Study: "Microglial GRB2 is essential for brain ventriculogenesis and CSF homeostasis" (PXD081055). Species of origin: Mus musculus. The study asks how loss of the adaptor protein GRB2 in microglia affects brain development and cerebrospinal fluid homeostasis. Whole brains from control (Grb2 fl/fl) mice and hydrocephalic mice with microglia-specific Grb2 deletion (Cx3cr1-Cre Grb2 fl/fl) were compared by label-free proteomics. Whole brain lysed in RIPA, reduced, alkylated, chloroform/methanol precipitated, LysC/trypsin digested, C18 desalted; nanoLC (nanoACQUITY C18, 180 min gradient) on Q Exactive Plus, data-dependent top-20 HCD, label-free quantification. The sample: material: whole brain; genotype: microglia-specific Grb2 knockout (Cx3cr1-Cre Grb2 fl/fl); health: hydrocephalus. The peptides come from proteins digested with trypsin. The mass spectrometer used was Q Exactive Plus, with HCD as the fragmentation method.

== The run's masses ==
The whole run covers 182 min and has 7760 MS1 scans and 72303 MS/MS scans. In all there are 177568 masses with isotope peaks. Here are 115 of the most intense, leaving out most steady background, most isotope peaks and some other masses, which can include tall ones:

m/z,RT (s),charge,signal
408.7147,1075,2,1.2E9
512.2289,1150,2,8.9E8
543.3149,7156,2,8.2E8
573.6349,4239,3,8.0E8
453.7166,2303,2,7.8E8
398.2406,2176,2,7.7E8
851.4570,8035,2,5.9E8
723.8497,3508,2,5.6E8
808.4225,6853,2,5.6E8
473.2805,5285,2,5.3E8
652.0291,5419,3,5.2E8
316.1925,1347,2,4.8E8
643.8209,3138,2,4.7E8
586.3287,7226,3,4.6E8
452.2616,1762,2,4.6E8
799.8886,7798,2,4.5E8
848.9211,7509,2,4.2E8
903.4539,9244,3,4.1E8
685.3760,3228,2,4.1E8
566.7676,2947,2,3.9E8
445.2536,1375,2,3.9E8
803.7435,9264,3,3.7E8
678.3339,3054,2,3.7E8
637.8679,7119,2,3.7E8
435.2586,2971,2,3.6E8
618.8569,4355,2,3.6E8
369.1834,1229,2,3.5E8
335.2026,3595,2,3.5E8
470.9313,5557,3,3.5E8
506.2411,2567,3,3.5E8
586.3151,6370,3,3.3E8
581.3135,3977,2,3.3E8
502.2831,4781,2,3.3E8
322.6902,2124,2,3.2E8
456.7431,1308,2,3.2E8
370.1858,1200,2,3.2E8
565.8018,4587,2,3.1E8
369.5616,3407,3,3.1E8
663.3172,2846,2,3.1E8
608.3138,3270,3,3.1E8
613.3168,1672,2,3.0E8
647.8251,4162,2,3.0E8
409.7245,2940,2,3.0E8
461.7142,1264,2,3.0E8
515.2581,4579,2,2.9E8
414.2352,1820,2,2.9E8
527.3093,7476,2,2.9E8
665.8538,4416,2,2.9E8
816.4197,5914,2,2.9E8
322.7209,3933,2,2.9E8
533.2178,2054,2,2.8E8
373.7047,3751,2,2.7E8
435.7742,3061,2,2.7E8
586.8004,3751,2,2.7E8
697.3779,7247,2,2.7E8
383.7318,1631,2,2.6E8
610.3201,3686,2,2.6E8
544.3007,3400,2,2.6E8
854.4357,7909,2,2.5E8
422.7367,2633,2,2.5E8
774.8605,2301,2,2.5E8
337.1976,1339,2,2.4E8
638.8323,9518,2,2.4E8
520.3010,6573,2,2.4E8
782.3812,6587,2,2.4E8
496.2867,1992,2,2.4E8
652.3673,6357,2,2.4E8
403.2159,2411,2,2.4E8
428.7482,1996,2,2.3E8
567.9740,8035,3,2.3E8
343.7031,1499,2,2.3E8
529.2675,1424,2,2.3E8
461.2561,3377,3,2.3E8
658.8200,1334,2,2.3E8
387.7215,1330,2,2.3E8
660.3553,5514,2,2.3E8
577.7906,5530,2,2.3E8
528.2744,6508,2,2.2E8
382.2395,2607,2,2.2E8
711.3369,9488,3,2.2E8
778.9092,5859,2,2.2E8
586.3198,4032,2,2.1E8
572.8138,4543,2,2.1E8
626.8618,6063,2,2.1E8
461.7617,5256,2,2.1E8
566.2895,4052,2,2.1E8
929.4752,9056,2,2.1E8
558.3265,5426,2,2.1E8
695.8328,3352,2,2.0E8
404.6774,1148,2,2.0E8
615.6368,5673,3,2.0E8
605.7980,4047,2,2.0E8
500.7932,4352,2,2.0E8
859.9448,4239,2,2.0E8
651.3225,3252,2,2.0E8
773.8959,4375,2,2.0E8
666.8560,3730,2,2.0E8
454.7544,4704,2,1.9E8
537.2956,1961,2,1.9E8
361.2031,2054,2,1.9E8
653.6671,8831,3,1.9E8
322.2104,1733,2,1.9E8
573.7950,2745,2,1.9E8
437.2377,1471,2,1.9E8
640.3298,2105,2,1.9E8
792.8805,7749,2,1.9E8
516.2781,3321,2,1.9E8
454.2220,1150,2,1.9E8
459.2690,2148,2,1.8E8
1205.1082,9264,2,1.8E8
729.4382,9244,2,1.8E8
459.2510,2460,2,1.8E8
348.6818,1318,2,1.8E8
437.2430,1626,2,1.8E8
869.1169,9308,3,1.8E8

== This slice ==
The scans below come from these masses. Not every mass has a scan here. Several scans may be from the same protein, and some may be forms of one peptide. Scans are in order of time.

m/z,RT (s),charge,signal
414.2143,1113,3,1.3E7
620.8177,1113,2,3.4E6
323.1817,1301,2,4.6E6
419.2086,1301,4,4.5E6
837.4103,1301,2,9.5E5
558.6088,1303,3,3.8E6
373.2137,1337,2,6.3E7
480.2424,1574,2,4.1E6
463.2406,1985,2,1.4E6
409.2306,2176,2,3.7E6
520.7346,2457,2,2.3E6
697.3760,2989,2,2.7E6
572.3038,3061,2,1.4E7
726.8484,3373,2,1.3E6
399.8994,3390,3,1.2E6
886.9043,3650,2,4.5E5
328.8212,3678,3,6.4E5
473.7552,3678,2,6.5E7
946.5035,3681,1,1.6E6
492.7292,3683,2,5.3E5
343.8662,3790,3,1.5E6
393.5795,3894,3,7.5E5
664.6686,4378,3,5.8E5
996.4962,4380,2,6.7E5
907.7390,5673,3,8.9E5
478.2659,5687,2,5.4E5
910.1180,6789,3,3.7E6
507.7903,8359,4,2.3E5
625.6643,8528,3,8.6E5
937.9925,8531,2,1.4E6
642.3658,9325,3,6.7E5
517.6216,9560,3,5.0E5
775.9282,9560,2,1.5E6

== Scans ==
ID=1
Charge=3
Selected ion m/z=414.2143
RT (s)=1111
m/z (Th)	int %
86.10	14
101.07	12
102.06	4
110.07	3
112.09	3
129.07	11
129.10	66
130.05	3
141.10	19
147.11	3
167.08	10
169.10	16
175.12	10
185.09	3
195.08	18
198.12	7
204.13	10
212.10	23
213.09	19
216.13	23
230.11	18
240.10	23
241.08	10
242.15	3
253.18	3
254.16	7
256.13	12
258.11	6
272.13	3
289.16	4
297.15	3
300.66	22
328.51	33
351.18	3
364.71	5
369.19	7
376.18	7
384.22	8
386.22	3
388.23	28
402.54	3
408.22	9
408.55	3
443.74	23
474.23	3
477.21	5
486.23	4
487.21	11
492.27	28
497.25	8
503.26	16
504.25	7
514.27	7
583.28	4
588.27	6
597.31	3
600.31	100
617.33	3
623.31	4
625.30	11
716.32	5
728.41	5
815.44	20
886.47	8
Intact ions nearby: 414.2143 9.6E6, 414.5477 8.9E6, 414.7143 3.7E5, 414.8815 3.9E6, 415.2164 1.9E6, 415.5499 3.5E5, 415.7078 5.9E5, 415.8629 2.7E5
Match: QEPASKPDVNR - 99%
Assigned peaks:
m/z 175.12: y1
m/z 289.16: y2
m/z 388.23: y3
m/z 503.26: y4
m/z 600.31: y5
m/z 300.66: y5++
m/z 728.41: y6
m/z 364.71: y6++
m/z 815.44: y7
m/z 408.22: y7++
m/z 886.47: y8
m/z 443.74: y8++
m/z 492.27: y9++
m/z 328.51: y9+++
m/z 258.11: b2
m/z 272.13: y2-NH3
m/z 486.23: y4-NH3
m/z 583.28: y5-NH3
m/z 240.10: b2-H2O
m/z 241.08: b2-NH3
m/z 623.31: b6-H2O
m/z 101.07: a1
m/z 230.11: a2
m/z 141.10: internal PA-CO
m/z 169.10: internal PA
m/z 185.09: internal PD-CO
m/z 198.12: internal SK-H2O
m/z 213.09: internal PD
m/z 216.13: internal SK
m/z 256.13: internal PAS
m/z 384.22: internal PASK
m/z 102.06: E immonium
m/z 112.09: R-NH3 immonium
Another precursor seems to contribute: RPDQQLQGDGK, charge 3, m/z 414.55; its peaks: y1 147.11, y2 204.13, b2 254.16, b3 369.19, y4 376.18, b4 497.25, y6 617.33, b5 625.30

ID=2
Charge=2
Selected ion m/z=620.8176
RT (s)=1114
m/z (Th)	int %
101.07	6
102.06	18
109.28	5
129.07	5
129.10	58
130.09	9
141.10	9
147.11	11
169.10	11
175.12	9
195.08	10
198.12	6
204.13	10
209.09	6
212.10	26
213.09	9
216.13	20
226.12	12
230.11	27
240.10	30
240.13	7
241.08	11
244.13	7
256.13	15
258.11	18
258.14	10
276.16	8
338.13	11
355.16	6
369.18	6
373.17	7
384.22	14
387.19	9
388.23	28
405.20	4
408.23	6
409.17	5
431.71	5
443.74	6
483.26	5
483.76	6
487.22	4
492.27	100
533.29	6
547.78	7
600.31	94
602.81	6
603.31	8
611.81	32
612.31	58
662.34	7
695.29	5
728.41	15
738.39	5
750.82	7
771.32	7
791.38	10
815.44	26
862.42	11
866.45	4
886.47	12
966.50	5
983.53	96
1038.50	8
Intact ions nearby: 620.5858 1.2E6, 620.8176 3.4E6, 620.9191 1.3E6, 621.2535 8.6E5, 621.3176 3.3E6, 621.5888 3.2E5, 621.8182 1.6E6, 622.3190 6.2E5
The same neutral mass as scan 1, in a different charge state and at about the same time. Shared peaks include scan 1's y1, y3, y5, y6, y7, y8, y8++ and y9++.
Match: QEPASKPDVNR - 99%
Assigned peaks:
m/z 175.12: y1
m/z 388.23: y3
m/z 600.31: y5
m/z 728.41: y6
m/z 815.44: y7
m/z 886.47: y8
m/z 443.74: y8++
m/z 983.53: y9
m/z 492.27: y9++
m/z 258.11: b2
m/z 355.16: b3
m/z 966.50: y9-NH3
m/z 483.26: y9-H2O++
m/z 547.78: y10-H2O++
m/z 240.10: b2-H2O
m/z 241.08: b2-NH3
m/z 338.13: b3-NH3
m/z 409.17: b4-NH3
m/z 101.07: a1
m/z 230.11: a2
m/z 611.81: precursor-H2O++
m/z 612.31: precursor-NH3++
m/z 141.10: internal PA-CO
m/z 169.10: internal PA
m/z 198.12: internal SK-H2O
m/z 213.09: internal PD
m/z 216.13: internal SK
m/z 256.13: internal PAS
m/z 384.22: internal PASK
m/z 102.06: E immonium

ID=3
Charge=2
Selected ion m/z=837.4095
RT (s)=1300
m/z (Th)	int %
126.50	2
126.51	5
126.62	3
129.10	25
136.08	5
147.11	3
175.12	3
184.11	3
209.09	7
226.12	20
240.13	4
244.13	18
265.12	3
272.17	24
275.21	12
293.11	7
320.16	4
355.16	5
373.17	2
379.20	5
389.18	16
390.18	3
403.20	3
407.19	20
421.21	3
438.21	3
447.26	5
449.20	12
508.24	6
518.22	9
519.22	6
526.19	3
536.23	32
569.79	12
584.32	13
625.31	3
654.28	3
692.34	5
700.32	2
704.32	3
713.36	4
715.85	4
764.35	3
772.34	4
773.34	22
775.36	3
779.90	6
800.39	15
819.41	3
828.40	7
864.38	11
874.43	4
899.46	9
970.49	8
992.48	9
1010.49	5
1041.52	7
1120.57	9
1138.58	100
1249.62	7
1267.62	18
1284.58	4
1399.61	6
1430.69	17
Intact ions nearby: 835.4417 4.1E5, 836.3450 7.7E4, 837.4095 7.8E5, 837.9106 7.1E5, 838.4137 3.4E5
Match: DKYEPAAVSEHGDKK - 99%
Assigned peaks:
m/z 147.11: y1
m/z 275.21: y2
m/z 447.26: y4
m/z 584.32: y5
m/z 713.36: y6
m/z 800.39: y7
m/z 899.46: y8
m/z 970.49: y9
m/z 1041.52: y10
m/z 1138.58: y11
m/z 569.79: y11++
m/z 1267.62: y12
m/z 1430.69: y13
m/z 715.85: y13++
m/z 779.90: y14++
m/z 244.13: b2
m/z 407.19: b3
m/z 536.23: b4
m/z 704.32: b6
m/z 775.36: b7
m/z 874.43: b8
m/z 1284.58: b12
m/z 1399.61: b13
m/z 700.32: b13++
m/z 764.35: b14++
m/z 129.10: y1-H2O
m/z 1120.57: y11-H2O
m/z 1249.62: y12-H2O
m/z 625.31: y12-H2O++
m/z 226.12: b2-H2O
m/z 389.18: b3-H2O
m/z 518.22: b4-H2O
m/z 379.20: a3
m/z 508.24: a4
m/z 828.40: precursor-H2O++
m/z 240.13: internal PAA
m/z 265.12: internal YE-CO
m/z 293.11: internal YE
m/z 403.20: internal KYE-H2O
m/z 421.21: internal KYE
m/z 438.21: internal HGDK
m/z 136.08: Y immonium

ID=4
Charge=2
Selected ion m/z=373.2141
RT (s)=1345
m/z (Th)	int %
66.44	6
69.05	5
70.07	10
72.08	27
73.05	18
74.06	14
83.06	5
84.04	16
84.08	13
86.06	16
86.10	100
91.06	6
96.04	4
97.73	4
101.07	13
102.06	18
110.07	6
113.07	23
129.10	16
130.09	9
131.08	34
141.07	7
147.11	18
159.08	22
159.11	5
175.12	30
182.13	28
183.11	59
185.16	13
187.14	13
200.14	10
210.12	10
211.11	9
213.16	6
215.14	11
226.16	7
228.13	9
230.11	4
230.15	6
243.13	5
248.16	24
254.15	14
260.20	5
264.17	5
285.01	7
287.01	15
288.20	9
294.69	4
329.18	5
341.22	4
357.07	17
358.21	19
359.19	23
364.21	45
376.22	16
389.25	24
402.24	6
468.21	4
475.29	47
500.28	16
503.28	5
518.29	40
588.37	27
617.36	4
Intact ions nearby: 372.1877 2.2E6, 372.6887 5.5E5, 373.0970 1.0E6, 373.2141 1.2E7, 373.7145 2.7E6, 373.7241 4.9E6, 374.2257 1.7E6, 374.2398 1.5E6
Match: QVINSGK - 40%; QVGNVTK - 20%; none of these - 40%
More than one sequence is compatible with the scan.
Assigned peaks for the first candidate:
m/z 147.11: y1
m/z 518.29: y5
m/z 617.36: y6
m/z 228.13: b2
m/z 341.22: b3
m/z 129.10: y1-H2O
m/z 130.09: y1-NH3
m/z 500.28: y5-H2O
m/z 210.12: b2-H2O
m/z 211.11: b2-NH3
m/z 101.07: a1
m/z 200.14: a2
m/z 364.21: precursor-H2O++
m/z 72.08: V immonium
m/z 84.04: Q-NH3 immonium
m/z 84.08: K-NH3 immonium
m/z 86.10: L/I immonium

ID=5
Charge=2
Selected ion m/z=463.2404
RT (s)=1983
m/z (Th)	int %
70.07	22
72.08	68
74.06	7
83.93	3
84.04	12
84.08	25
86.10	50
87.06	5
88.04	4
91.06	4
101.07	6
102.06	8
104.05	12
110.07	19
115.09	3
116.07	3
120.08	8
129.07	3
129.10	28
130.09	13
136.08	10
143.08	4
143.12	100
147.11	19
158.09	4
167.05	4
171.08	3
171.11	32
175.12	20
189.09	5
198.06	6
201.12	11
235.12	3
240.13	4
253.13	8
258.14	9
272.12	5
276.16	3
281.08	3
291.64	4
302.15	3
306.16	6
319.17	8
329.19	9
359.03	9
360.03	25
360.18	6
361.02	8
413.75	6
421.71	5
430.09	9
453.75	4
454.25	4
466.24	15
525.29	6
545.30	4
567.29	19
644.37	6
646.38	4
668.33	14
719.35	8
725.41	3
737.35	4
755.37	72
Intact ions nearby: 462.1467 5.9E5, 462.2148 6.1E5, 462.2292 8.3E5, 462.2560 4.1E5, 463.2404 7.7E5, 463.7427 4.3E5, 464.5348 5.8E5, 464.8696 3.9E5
Match: AVSTTFGSR - 99%
Assigned peaks:
m/z 175.12: y1
m/z 319.17: y3
m/z 466.24: y4
m/z 567.29: y5
m/z 668.33: y6
m/z 755.37: y7
m/z 171.11: b2
m/z 258.14: b3
m/z 158.09: y1-NH3
m/z 302.15: y3-NH3
m/z 737.35: y7-H2O
m/z 240.13: b3-H2O
m/z 143.12: a2
m/z 171.08: internal ST-H2O
m/z 189.09: internal ST
m/z 72.08: V immonium
m/z 74.06: T immonium
m/z 120.08: F immonium

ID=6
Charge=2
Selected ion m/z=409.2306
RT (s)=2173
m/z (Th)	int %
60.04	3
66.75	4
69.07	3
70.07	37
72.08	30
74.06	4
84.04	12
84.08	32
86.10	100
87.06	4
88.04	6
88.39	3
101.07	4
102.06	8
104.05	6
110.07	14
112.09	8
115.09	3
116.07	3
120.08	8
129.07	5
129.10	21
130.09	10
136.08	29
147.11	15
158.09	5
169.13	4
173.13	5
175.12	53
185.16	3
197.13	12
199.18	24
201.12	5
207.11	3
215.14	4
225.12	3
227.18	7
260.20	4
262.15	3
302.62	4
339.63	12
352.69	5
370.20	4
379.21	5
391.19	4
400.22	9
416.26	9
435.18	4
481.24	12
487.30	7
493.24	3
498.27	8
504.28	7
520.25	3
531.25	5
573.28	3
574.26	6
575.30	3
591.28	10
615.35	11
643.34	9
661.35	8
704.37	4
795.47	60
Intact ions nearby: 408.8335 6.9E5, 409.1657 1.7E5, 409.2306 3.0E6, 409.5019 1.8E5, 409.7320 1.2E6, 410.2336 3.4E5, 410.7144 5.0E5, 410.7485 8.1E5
Match: no reliable match

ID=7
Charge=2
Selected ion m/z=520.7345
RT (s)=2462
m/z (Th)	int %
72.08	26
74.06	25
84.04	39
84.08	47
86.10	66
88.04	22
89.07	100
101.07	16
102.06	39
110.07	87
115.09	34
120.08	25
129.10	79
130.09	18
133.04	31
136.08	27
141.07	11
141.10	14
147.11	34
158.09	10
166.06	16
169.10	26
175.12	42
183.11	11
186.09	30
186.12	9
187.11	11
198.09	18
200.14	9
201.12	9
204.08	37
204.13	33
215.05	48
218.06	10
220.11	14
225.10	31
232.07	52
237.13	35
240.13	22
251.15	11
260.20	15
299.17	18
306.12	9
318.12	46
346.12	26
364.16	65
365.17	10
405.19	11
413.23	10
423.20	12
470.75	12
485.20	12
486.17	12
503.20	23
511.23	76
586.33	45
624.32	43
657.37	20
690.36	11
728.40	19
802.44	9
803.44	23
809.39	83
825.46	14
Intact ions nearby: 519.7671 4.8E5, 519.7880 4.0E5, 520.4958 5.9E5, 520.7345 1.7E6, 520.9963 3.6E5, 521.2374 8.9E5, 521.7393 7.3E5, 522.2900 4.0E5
Match: AC[+57.0215]GQIFC[+57.0215]GK - 99%
Assigned peaks:
m/z 147.11: y1
m/z 204.13: y2
m/z 364.16: y3
m/z 511.23: y4
m/z 624.32: y5
m/z 809.39: y7
m/z 232.07: b2
m/z 129.10: y1-H2O
m/z 130.09: y1-NH3
m/z 186.12: y2-H2O
m/z 187.11: y2-NH3
m/z 204.08: a2
m/z 299.17: internal GQI
m/z 346.12: internal C[+57.0215]GQ
m/z 84.04: Q-NH3 immonium
m/z 84.08: K-NH3 immonium
m/z 86.10: L/I immonium
m/z 101.07: Q immonium
m/z 120.08: F immonium
m/z 133.04: C(cam) immonium

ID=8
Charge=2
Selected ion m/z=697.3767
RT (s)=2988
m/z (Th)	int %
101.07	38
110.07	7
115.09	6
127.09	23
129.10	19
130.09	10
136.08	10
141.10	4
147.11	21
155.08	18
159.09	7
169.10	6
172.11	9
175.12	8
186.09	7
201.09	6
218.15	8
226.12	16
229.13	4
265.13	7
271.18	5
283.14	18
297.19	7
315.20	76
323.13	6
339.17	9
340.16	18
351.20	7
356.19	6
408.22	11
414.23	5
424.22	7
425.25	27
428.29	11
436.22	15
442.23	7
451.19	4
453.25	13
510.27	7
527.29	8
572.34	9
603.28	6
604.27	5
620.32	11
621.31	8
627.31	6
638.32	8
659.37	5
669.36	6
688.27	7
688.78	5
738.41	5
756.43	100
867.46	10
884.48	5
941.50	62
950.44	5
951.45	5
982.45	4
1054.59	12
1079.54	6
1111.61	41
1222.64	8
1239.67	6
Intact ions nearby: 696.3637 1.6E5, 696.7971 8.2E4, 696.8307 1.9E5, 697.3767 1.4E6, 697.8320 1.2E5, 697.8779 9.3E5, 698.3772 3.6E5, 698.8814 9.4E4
Match: GPQGLGQPSGSLPAK - 99%
Assigned peaks:
m/z 147.11: y1
m/z 218.15: y2
m/z 315.20: y3
m/z 428.29: y4
m/z 572.34: y6
m/z 659.37: y7
m/z 756.43: y8
m/z 884.48: y9
m/z 941.50: y10
m/z 1054.59: y11
m/z 1111.61: y12
m/z 1239.67: y13
m/z 155.08: b2
m/z 283.14: b3
m/z 340.16: b4
m/z 453.25: b5
m/z 510.27: b6
m/z 638.32: b7
m/z 1079.54: b12
m/z 129.10: y1-H2O
m/z 130.09: y1-NH3
m/z 297.19: y3-H2O
m/z 738.41: y8-H2O
m/z 867.46: y9-NH3
m/z 1222.64: y13-NH3
m/z 265.13: b3-H2O
m/z 323.13: b4-NH3
m/z 436.22: b5-NH3
m/z 620.32: b7-H2O
m/z 127.09: a2
m/z 425.25: a5
m/z 141.10: internal PA-CO
m/z 169.10: internal PA
m/z 186.09: internal QG
m/z 226.12: internal PQ
m/z 356.19: internal QGLG
m/z 442.23: internal PSGSL
m/z 101.07: Q immonium

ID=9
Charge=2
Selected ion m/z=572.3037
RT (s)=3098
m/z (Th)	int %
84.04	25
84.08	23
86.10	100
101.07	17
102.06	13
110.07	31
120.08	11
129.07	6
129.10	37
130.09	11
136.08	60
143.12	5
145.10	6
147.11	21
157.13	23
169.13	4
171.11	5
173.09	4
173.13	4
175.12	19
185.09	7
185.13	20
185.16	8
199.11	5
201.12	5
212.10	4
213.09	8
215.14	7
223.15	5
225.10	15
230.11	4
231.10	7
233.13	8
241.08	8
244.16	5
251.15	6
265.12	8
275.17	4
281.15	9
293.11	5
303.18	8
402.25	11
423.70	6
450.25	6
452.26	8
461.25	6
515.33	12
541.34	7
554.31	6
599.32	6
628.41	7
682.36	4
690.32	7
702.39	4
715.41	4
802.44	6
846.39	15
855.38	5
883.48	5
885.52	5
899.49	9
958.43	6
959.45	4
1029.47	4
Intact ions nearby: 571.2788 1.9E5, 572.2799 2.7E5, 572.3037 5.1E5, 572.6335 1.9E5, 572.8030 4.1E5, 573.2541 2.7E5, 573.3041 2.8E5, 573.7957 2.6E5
Match: EEEQLLVQR - 99%
Assigned peaks:
m/z 175.12: y1
m/z 303.18: y2
m/z 402.25: y3
m/z 515.33: y4
m/z 628.41: y5
m/z 885.52: y7
m/z 241.08: b2-H2O
m/z 102.06: a1
m/z 231.10: a2
m/z 84.04: E-H2O immonium
m/z 86.10: L/I immonium
m/z 101.07: Q immonium

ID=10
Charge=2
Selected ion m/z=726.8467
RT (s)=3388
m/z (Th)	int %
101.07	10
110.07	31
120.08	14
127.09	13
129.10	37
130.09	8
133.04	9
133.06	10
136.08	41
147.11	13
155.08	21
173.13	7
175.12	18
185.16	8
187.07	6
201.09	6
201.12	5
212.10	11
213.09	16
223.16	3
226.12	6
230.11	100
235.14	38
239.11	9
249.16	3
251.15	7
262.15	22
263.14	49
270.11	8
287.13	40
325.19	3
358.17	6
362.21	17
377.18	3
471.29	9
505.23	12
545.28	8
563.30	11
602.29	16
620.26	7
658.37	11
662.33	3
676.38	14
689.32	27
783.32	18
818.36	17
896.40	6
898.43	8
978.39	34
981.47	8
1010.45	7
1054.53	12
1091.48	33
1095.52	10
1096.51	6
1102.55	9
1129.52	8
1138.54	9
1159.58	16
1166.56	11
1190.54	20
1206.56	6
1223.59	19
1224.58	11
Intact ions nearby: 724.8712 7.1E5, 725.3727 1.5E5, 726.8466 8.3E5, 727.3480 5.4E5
Match: YVVLC[+57.0215]ESPQDSR - 99%
Assigned peaks:
m/z 175.12: y1
m/z 262.15: y2
m/z 377.18: y3
m/z 505.23: y4
m/z 602.29: y5
m/z 689.32: y6
m/z 818.36: y7
m/z 978.39: y8
m/z 1091.48: y9
m/z 1190.54: y10
m/z 263.14: b2
m/z 362.21: b3
m/z 235.14: a2
m/z 101.07: Q immonium
m/z 133.04: C(cam) immonium
m/z 136.08: Y immonium

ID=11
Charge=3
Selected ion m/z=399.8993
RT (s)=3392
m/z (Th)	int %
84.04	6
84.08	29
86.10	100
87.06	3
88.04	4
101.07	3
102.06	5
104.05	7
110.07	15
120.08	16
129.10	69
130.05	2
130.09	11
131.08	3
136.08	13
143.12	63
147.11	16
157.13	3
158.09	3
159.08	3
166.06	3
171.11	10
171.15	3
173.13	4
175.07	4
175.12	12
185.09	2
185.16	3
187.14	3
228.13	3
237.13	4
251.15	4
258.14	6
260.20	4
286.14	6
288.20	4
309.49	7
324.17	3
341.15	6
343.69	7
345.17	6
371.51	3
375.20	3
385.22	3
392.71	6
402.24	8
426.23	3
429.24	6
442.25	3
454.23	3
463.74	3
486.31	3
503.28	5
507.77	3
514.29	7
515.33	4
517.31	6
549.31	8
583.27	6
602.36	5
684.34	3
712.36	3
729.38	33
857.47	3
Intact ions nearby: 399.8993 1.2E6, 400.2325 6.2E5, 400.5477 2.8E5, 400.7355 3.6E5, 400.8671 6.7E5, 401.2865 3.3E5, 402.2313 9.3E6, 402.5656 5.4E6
Match: GLGLKPENLEK - 99%
Assigned peaks:
m/z 147.11: y1
m/z 503.28: y4
m/z 729.38: y6
m/z 857.47: y7
m/z 429.24: y7++
m/z 514.29: y9++
m/z 171.11: b2
m/z 228.13: b3
m/z 129.10: y1-H2O
m/z 130.09: y1-NH3
m/z 258.14: y2-H2O
m/z 143.12: a2
m/z 341.15: internal PEN
m/z 454.23: internal PENL
m/z 583.27: internal PENLE
m/z 84.04: E-H2O immonium
m/z 84.08: K-NH3 immonium
m/z 86.10: L/I immonium
m/z 87.06: N immonium
m/z 102.06: E immonium

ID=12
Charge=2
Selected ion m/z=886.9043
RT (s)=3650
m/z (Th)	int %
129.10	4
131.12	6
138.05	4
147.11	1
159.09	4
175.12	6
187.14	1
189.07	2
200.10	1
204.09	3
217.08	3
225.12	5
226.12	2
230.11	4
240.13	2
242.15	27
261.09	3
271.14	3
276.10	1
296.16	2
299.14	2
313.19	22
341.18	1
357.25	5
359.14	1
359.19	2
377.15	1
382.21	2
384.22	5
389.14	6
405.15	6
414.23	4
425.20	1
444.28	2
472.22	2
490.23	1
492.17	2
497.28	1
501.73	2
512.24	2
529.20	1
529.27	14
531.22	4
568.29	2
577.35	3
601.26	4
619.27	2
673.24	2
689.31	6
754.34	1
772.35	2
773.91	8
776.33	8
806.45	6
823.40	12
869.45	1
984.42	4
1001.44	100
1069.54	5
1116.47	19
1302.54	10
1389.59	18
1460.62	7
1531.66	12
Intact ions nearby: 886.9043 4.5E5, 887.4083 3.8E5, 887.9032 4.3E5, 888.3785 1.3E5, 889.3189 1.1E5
Match: LQAASWDPQSC[+57.0215]PQER - 99%
Assigned peaks:
m/z 175.12: y1
m/z 529.27: y4
m/z 689.31: y5
m/z 776.33: y6
m/z 1001.44: y8
m/z 1116.47: y9
m/z 1302.54: y10
m/z 1389.59: y11
m/z 1460.62: y12
m/z 1531.66: y13
m/z 242.15: b2
m/z 313.19: b3
m/z 384.22: b4
m/z 512.24: y4-NH3
m/z 984.42: y8-NH3
m/z 225.12: b2-NH3
m/z 296.16: b3-NH3
m/z 754.34: b7-H2O
m/z 200.10: internal QA
m/z 226.12: internal PQ
m/z 230.11: internal AAS
m/z 271.14: internal QAA
m/z 389.14: internal SWD
m/z 159.09: W immonium

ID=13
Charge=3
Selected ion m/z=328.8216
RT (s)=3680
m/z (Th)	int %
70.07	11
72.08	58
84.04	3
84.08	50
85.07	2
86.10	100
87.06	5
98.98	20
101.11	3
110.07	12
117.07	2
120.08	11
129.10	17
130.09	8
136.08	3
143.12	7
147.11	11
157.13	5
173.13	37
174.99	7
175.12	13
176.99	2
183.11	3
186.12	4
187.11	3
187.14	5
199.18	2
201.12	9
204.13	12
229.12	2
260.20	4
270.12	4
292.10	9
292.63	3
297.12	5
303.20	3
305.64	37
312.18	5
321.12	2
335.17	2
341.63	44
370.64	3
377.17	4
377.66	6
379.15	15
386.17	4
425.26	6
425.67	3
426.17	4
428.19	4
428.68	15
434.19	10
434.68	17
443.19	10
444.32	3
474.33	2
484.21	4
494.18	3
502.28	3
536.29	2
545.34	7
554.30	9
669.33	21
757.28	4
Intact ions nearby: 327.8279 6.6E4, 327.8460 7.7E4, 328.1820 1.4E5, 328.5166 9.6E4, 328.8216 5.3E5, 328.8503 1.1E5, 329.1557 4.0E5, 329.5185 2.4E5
Match: VNLAMDVGK with a calcium ion in place of two protons (+37.947 Da) (unlocalised) - 90%
Assigned peaks:
m/z 147.11: y1
m/z 204.13: y2
m/z 303.20: y3
m/z 386.17: y7++
m/z 443.19: y8++
m/z 129.10: y1-H2O
m/z 130.09: y1-NH3
m/z 187.11: y2-NH3
m/z 321.12: y6-NH3++
m/z 377.17: y7-H2O++
m/z 377.66: y7-NH3++
m/z 434.19: y8-H2O++
m/z 434.68: y8-NH3++
m/z 186.12: a2
m/z 72.08: V immonium
m/z 84.08: K-NH3 immonium
m/z 86.10: L/I immonium
m/z 87.06: N immonium
m/z 101.11: K immonium

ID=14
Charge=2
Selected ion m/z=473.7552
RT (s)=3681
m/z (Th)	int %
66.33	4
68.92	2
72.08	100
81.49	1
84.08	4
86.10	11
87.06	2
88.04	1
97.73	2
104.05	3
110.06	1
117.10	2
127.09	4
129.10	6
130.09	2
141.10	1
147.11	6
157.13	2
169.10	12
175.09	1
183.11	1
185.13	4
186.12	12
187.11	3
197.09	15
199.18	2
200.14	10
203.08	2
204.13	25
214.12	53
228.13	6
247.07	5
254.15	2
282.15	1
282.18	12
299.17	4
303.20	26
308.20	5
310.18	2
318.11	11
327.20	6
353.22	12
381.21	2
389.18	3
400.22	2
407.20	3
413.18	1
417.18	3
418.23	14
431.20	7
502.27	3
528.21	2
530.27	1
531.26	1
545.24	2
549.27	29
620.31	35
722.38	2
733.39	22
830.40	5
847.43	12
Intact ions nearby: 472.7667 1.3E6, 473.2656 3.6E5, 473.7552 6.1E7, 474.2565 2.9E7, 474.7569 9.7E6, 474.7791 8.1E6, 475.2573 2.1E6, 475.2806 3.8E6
Against scan 13, the neutral mass is about 37.95 Da lighter. Shared peaks include scan 13's y1, y2 and y3.
Match: VNLAMDVGK - 99%
Assigned peaks:
m/z 147.11: y1
m/z 204.13: y2
m/z 303.20: y3
m/z 418.23: y4
m/z 549.27: y5
m/z 620.31: y6
m/z 733.39: y7
m/z 847.43: y8
m/z 214.12: b2
m/z 327.20: b3
m/z 129.10: y1-H2O
m/z 130.09: y1-NH3
m/z 187.11: y2-NH3
m/z 400.22: y4-H2O
m/z 531.26: y5-H2O
m/z 830.40: y8-NH3
m/z 197.09: b2-NH3
m/z 310.18: b3-NH3
m/z 381.21: b4-NH3
m/z 186.12: a2
m/z 157.13: internal LA-CO
m/z 175.09: internal AM-CO
m/z 185.13: internal LA
m/z 200.14: internal NL-CO
m/z 203.08: internal AM
m/z 228.13: internal NL
m/z 247.07: internal MD
m/z 299.17: internal NLA
m/z 318.11: internal AMD
m/z 417.18: internal AMDV
m/z 431.20: internal LAMD
m/z 72.08: V immonium
m/z 84.08: K-NH3 immonium
m/z 86.10: L/I immonium
m/z 87.06: N immonium
m/z 88.04: D immonium
m/z 104.05: M immonium

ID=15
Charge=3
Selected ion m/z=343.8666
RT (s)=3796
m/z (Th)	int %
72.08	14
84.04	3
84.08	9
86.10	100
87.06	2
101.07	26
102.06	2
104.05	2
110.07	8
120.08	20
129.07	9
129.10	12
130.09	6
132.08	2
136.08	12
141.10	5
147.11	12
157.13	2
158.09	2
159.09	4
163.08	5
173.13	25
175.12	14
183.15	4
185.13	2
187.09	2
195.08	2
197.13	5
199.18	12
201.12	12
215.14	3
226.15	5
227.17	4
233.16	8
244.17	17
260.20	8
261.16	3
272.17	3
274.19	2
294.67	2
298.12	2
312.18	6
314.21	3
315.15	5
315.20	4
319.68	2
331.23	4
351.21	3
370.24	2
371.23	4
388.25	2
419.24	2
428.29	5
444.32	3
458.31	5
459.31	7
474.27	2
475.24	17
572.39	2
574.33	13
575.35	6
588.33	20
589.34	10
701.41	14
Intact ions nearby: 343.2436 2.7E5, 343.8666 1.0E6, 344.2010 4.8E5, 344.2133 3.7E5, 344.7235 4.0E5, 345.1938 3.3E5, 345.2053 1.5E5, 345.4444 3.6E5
Match: GASLLLYHR - 99%
Assigned peaks:
m/z 175.12: y1
m/z 312.18: y2
m/z 475.24: y3
m/z 588.33: y4
m/z 294.67: y4++
m/z 701.41: y5
m/z 351.21: y5++
m/z 129.07: b2
m/z 158.09: y1-NH3
m/z 101.07: a2
m/z 173.13: internal SL-CO
m/z 199.18: internal LL-CO
m/z 201.12: internal SL
m/z 227.17: internal LL
m/z 314.21: internal SLL
m/z 86.10: L/I immonium
m/z 110.07: H immonium
m/z 136.08: Y immonium

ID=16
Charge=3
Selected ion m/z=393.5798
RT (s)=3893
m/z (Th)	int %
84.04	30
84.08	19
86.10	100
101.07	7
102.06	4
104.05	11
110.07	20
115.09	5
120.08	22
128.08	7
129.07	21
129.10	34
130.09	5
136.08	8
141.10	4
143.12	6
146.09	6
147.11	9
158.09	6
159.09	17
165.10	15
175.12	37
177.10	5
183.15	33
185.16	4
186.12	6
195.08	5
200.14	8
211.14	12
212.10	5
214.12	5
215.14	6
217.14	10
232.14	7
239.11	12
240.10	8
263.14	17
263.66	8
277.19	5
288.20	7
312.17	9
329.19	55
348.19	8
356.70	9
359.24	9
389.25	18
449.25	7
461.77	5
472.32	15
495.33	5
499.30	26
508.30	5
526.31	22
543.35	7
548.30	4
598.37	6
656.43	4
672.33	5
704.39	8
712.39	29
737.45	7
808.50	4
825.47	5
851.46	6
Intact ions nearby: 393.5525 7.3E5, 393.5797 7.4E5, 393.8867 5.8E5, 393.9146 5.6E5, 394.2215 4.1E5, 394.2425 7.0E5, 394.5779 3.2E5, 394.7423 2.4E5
Match: LEKPIVGIPGR - 99%
Assigned peaks:
m/z 175.12: y1
m/z 232.14: y2
m/z 329.19: y3
m/z 165.10: y3++
m/z 499.30: y5
m/z 598.37: y6
m/z 808.50: y8
m/z 737.45: b7
m/z 158.09: y1-NH3
m/z 312.17: y3-NH3
m/z 215.14: a2
m/z 84.04: E-H2O immonium
m/z 84.08: K-NH3 immonium
m/z 86.10: L/I immonium
m/z 102.06: E immonium
Another precursor seems to contribute: QQPIWHTLR, charge 3, m/z 393.55; its peaks: y2 288.20, y3 389.25, y4 526.31, y5 712.39, y6 825.47

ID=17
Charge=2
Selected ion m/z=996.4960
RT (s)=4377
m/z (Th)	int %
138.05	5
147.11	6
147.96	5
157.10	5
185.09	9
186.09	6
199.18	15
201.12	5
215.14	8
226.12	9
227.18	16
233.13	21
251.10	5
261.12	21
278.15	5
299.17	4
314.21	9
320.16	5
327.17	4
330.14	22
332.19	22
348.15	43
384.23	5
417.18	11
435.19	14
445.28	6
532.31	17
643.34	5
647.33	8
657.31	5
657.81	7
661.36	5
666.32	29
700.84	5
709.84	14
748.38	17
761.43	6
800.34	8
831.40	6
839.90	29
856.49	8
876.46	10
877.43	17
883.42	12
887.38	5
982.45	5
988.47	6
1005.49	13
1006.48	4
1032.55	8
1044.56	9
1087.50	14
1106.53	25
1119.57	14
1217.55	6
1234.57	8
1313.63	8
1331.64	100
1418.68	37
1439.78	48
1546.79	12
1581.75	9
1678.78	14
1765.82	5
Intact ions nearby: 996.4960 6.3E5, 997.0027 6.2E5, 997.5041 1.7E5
Match: LLSPYSPQTQETDSIGQK - 99%
Assigned peaks:
m/z 147.11: y1
m/z 332.19: y3
m/z 445.28: y4
m/z 532.31: y5
m/z 647.33: y6
m/z 748.38: y7
m/z 877.43: y8
m/z 1005.49: y9
m/z 1106.53: y10
m/z 1331.64: y12
m/z 666.32: y12++
m/z 1418.68: y13
m/z 709.84: y13++
m/z 1581.75: y14
m/z 1678.78: y15
m/z 839.90: y15++
m/z 1765.82: y16
m/z 883.42: y16++
m/z 227.18: b2
m/z 314.21: b3
m/z 661.36: b6
m/z 988.47: y9-NH3
m/z 1217.55: y11-NH3
m/z 1313.63: y12-H2O
m/z 657.31: y12-H2O++
m/z 657.81: y12-NH3++
m/z 700.84: y13-H2O++
m/z 643.34: b6-H2O
m/z 199.18: a2
m/z 157.10: internal SP-CO
m/z 185.09: internal SP
m/z 186.09: internal GQ
m/z 201.12: internal LS
m/z 226.12: internal PQ
m/z 233.13: internal PY-CO
m/z 251.10: internal YS
m/z 261.12: internal PY
m/z 299.17: internal IGQ
m/z 327.17: internal PQT
m/z 330.14: internal SPY-H2O
m/z 348.15: internal SPY
m/z 435.19: internal SPYS

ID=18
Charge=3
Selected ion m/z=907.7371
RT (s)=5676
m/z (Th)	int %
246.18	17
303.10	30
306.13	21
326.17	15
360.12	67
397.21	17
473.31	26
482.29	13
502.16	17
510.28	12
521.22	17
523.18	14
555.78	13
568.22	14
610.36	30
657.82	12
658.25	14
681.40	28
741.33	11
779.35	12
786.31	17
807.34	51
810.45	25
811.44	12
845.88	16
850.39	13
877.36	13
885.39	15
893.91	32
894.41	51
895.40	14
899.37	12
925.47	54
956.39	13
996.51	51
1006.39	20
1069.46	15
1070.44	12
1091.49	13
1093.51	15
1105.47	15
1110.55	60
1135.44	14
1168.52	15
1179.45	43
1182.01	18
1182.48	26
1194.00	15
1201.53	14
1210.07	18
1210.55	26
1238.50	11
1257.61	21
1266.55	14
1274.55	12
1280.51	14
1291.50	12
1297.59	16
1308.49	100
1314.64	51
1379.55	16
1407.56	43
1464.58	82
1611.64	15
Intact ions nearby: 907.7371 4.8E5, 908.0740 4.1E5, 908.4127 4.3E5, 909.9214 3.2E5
Match: [+42.0106]-MEGYQRPC[+57.0215]DEVGFNADEAHNIVK - 99%
Assigned peaks:
m/z 246.18: y2
m/z 473.31: y4
m/z 610.36: y5
m/z 681.40: y6
m/z 810.45: y7
m/z 925.47: y8
m/z 996.51: y9
m/z 1110.55: y10
m/z 555.78: y10++
m/z 1257.61: y11
m/z 1314.64: y12
m/z 657.82: y12++
m/z 1210.07: y21++
m/z 303.10: b2
m/z 360.12: b3
m/z 523.18: b4
m/z 807.34: b6
m/z 1179.45: b9
m/z 1308.49: b10
m/z 1407.56: b11
m/z 1464.58: b12
m/z 1611.64: b13
m/z 956.39: b16++
m/z 1238.50: b21++
m/z 1093.51: y10-NH3
m/z 1297.59: y12-NH3
m/z 1091.49: y19-NH3++
m/z 1201.53: y21-NH3++
m/z 779.35: a6
m/z 502.16: internal PC[+57.0215]DE
m/z 658.25: internal PC[+57.0215]DEVG

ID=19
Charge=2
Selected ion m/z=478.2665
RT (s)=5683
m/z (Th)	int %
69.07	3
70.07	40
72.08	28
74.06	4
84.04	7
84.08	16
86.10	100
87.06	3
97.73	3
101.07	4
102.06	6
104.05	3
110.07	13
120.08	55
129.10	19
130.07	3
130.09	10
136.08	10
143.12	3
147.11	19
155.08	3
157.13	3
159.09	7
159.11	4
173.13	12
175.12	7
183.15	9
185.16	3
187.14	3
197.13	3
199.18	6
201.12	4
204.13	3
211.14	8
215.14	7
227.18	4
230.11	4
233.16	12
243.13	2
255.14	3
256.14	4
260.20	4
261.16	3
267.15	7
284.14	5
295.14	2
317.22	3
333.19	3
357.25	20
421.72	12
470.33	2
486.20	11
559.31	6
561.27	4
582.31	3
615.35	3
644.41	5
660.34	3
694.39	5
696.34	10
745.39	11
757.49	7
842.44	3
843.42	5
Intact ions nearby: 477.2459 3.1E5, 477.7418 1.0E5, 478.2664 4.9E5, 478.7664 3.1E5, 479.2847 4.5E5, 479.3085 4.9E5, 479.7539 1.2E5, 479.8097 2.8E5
Match: LPWSDPLK - 99%
Assigned peaks:
m/z 147.11: y1
m/z 260.20: y2
m/z 357.25: y3
m/z 559.31: y5
m/z 745.39: y6
m/z 842.44: y7
m/z 421.72: y7++
m/z 211.14: b2
m/z 129.10: y1-H2O
m/z 130.09: y1-NH3
m/z 183.15: a2
m/z 256.14: internal PW-CO
m/z 284.14: internal PW
m/z 486.20: internal PWSD
m/z 70.07: P immonium
m/z 84.08: K-NH3 immonium
m/z 86.10: L/I immonium
m/z 159.09: W immonium

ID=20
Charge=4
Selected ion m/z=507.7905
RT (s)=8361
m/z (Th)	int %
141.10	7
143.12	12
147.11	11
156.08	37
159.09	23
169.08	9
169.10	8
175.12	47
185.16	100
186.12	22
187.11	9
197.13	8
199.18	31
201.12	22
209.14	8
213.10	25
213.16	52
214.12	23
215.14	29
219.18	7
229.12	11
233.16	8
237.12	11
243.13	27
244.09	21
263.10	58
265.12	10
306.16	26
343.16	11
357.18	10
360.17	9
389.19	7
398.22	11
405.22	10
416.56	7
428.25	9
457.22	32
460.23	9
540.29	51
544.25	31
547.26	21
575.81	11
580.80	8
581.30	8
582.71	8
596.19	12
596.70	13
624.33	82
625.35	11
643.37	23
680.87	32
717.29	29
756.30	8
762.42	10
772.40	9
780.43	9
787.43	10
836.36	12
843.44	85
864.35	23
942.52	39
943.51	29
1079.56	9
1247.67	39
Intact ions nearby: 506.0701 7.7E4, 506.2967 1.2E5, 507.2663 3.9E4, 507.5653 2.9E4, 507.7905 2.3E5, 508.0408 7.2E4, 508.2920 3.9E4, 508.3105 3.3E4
Match: VLLENVLPAHVAEHFLAR - 99%
Assigned peaks:
m/z 175.12: y1
m/z 643.37: y5
m/z 772.40: y6
m/z 843.44: y7
m/z 942.52: y8
m/z 1079.56: y9
m/z 540.29: y9++
m/z 575.81: y10++
m/z 1247.67: y11
m/z 624.33: y11++
m/z 416.56: y11+++
m/z 680.87: y12++
m/z 787.43: y14++
m/z 213.16: b2
m/z 185.16: a2
m/z 141.10: internal PA-CO
m/z 169.10: internal PA
m/z 186.12: internal NV-CO
m/z 214.12: internal NV
m/z 215.14: internal LE-CO
m/z 243.13: internal LE
m/z 244.09: internal EN
m/z 306.16: internal PAH
m/z 343.16: internal ENV
m/z 357.18: internal LEN
m/z 398.22: internal HFL
m/z 405.22: internal PAHV

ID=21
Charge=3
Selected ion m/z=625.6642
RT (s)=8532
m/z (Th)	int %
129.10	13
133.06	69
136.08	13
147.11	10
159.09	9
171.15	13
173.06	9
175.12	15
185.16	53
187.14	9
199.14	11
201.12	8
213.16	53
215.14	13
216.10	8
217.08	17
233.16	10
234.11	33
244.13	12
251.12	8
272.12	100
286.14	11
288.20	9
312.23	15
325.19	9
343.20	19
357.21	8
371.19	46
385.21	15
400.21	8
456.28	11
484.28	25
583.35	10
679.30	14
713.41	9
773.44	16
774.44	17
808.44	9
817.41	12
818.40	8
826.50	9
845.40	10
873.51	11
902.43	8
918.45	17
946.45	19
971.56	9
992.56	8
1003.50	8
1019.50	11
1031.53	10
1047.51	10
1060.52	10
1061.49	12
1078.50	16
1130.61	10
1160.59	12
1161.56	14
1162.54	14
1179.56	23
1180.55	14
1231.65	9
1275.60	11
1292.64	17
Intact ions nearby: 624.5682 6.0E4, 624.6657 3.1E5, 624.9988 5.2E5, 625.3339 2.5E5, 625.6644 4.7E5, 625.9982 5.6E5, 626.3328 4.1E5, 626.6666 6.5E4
Match: GDVVIVLTGWRPGSGFTN - 99%
Assigned peaks:
m/z 133.06: y1
m/z 234.11: y2
m/z 679.30: y7
m/z 1078.50: y10
m/z 1179.56: y11
m/z 1292.64: y12
m/z 173.06: b2
m/z 272.12: b3
m/z 371.19: b4
m/z 484.28: b5
m/z 583.35: b6
m/z 216.10: y2-H2O
m/z 217.08: y2-NH3
m/z 817.41: y8-H2O
m/z 1061.49: y10-NH3
m/z 1161.56: y11-H2O
m/z 1162.54: y11-NH3
m/z 1275.60: y12-NH3
m/z 244.13: a3
m/z 343.20: a4
m/z 456.28: a5
m/z 171.15: internal VV-CO
m/z 185.16: internal VI-CO
m/z 187.14: internal LT-CO
m/z 199.14: internal VV
m/z 213.16: internal VI
m/z 215.14: internal LT
m/z 312.23: internal VVI
m/z 400.21: internal GWR
m/z 159.09: W immonium

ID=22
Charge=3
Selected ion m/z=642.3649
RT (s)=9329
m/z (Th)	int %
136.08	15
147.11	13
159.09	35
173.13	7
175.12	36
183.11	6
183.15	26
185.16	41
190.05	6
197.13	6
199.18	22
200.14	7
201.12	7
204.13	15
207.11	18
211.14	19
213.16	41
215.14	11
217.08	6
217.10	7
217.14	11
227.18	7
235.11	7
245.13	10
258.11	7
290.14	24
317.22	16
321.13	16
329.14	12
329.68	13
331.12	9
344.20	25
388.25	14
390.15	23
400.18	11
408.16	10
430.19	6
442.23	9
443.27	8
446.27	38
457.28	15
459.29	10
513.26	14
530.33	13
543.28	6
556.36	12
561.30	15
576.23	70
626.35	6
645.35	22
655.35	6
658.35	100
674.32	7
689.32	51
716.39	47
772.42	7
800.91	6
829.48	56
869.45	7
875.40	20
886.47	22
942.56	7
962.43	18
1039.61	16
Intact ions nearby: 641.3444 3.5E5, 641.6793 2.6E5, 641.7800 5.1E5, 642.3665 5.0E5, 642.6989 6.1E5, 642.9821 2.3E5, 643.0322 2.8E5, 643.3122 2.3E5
Match: IVMLVSENPLLADAAALGK - 99%
Assigned peaks:
m/z 147.11: y1
m/z 204.13: y2
m/z 317.22: y3
m/z 388.25: y4
m/z 459.29: y5
m/z 530.33: y6
m/z 645.35: y7
m/z 716.39: y8
m/z 829.48: y9
m/z 942.56: y10
m/z 1039.61: y11
m/z 213.16: b2
m/z 344.20: b3
m/z 457.28: b4
m/z 556.36: b5
m/z 772.42: b7
m/z 886.47: b8
m/z 869.45: b8-NH3
m/z 185.16: a2
m/z 258.11: internal ADA
m/z 329.14: internal ADAA
m/z 331.12: internal SEN
m/z 430.19: internal VSEN

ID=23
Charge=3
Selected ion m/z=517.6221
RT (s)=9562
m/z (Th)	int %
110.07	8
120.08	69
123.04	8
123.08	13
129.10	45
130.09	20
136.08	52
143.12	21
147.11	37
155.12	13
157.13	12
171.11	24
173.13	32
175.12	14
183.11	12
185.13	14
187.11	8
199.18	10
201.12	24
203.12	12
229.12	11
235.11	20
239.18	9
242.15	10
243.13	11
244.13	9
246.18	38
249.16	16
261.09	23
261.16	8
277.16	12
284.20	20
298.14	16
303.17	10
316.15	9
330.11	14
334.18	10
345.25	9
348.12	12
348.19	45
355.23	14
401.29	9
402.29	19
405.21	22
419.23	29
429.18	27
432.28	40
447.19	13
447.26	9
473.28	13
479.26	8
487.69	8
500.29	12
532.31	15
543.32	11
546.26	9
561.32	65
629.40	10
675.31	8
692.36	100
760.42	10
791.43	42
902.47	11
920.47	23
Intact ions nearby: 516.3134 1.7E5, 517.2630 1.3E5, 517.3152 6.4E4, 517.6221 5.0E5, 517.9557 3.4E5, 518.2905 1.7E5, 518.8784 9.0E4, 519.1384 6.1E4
Match: VALYALEVMESVVK - 99%
Assigned peaks:
m/z 147.11: y1
m/z 246.18: y2
m/z 345.25: y3
m/z 173.13: y3++
m/z 432.28: y4
m/z 561.32: y5
m/z 692.36: y6
m/z 791.43: y7
m/z 920.47: y8
m/z 171.11: b2
m/z 284.20: b3
m/z 447.26: b4
m/z 760.42: b7
m/z 129.10: y1-H2O
m/z 130.09: y1-NH3
m/z 543.32: y5-H2O
m/z 902.47: y8-H2O
m/z 143.12: a2
m/z 157.13: internal AL-CO
m/z 185.13: internal AL
m/z 187.11: internal SV
m/z 201.12: internal EV-CO
m/z 229.12: internal EV
m/z 235.11: internal YA
m/z 243.13: internal LE
m/z 249.16: internal LY-CO
m/z 261.09: internal ME
m/z 277.16: internal LY
m/z 298.14: internal ESV-H2O
m/z 316.15: internal ESV
m/z 330.11: internal MES-H2O
m/z 348.12: internal MES
m/z 348.19: internal ALY
m/z 419.23: internal ALYA
m/z 136.08: Y immonium

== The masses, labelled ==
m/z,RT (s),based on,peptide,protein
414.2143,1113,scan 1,QEPASKPDVNR,Prrt2
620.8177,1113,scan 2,QEPASKPDVNR,Prrt2
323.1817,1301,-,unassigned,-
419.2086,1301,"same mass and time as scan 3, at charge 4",DKYEPAAVSEHGDKK,Atp1a1
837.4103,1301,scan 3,DKYEPAAVSEHGDKK,Atp1a1
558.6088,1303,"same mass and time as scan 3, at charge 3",DKYEPAAVSEHGDKK,Atp1a1
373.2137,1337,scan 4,QVINSGK (only a guess),-
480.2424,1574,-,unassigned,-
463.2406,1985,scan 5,AVSTTFGSR,Dip2b
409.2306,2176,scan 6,unassigned,-
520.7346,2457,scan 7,AC[+57.0215]GQIFC[+57.0215]GK,Hgs
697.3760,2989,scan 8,GPQGLGQPSGSLPAK,Bsn
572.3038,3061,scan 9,EEEQLLVQR,Bsn
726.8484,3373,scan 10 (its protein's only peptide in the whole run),YVVLC[+57.0215]ESPQDSR,Tbc1d15 (rests on one peptide)
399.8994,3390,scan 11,GLGLKPENLEK,Lpcat1
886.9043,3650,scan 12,LQAASWDPQSC[+57.0215]PQER,Mlc1
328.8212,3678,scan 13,VNLAMDVGK with a calcium ion in place of two protons (+37.947 Da); the site is not settled,Pkm
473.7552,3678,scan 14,VNLAMDVGK,Pkm
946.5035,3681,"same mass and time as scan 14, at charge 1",VNLAMDVGK,Pkm
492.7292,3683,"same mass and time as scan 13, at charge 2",VNLAMDVGK + a calcium ion in place of two protons (+37.947 Da) (site open),Pkm
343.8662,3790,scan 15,GASLLLYHR,Srgap3 (or a close relative)
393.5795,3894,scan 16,LEKPIVGIPGR,Cpne8
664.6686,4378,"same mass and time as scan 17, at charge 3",LLSPYSPQTQETDSIGQK,Dip2b
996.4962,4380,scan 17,LLSPYSPQTQETDSIGQK,Dip2b
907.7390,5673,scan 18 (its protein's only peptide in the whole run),[+42.0106]-MEGYQRPC[+57.0215]DEVGFNADEAHNIVK,Dynlt3 (rests on one peptide)
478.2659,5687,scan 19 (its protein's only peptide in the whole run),LPWSDPLK,Thumpd3 (rests on one peptide)
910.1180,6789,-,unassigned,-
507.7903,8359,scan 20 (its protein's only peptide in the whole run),VLLENVLPAHVAEHFLAR,Adcy2 (rests on one peptide)
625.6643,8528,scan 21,GDVVIVLTGWRPGSGFTN,Pkm
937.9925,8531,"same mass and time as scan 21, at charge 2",GDVVIVLTGWRPGSGFTN,Pkm
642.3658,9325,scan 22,IVMLVSENPLLADAAALGK,Ankmy2
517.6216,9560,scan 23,VALYALEVMESVVK,Hgs
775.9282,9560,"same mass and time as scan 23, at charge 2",VALYALEVMESVVK,Hgs

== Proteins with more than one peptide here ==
- Scans 5 and 17: 2 peptides of Disco-interacting protein 2 homolog B (Dip2b, Q3UH60). These scans cover residues 48-65 and 1309-1317 of its 1574 residues.
- Scans 7 and 23: 2 peptides of Hepatocyte growth factor-regulated tyrosine kinase substrate (Hgs, Q99LI8). These scans cover residues 60-73 and 184-192 of its 775 residues.
- Scans 8 and 9: 2 peptides of Protein bassoon (Bsn, O88737). These scans cover residues 556-570 and 2414-2422 of its 3942 residues.
- Scans 13, 14 and 21: 2 peptides of Pyruvate kinase PKM (Pkm, P52480). These scans cover residues 490-498 and 506-523 of its 531 residues.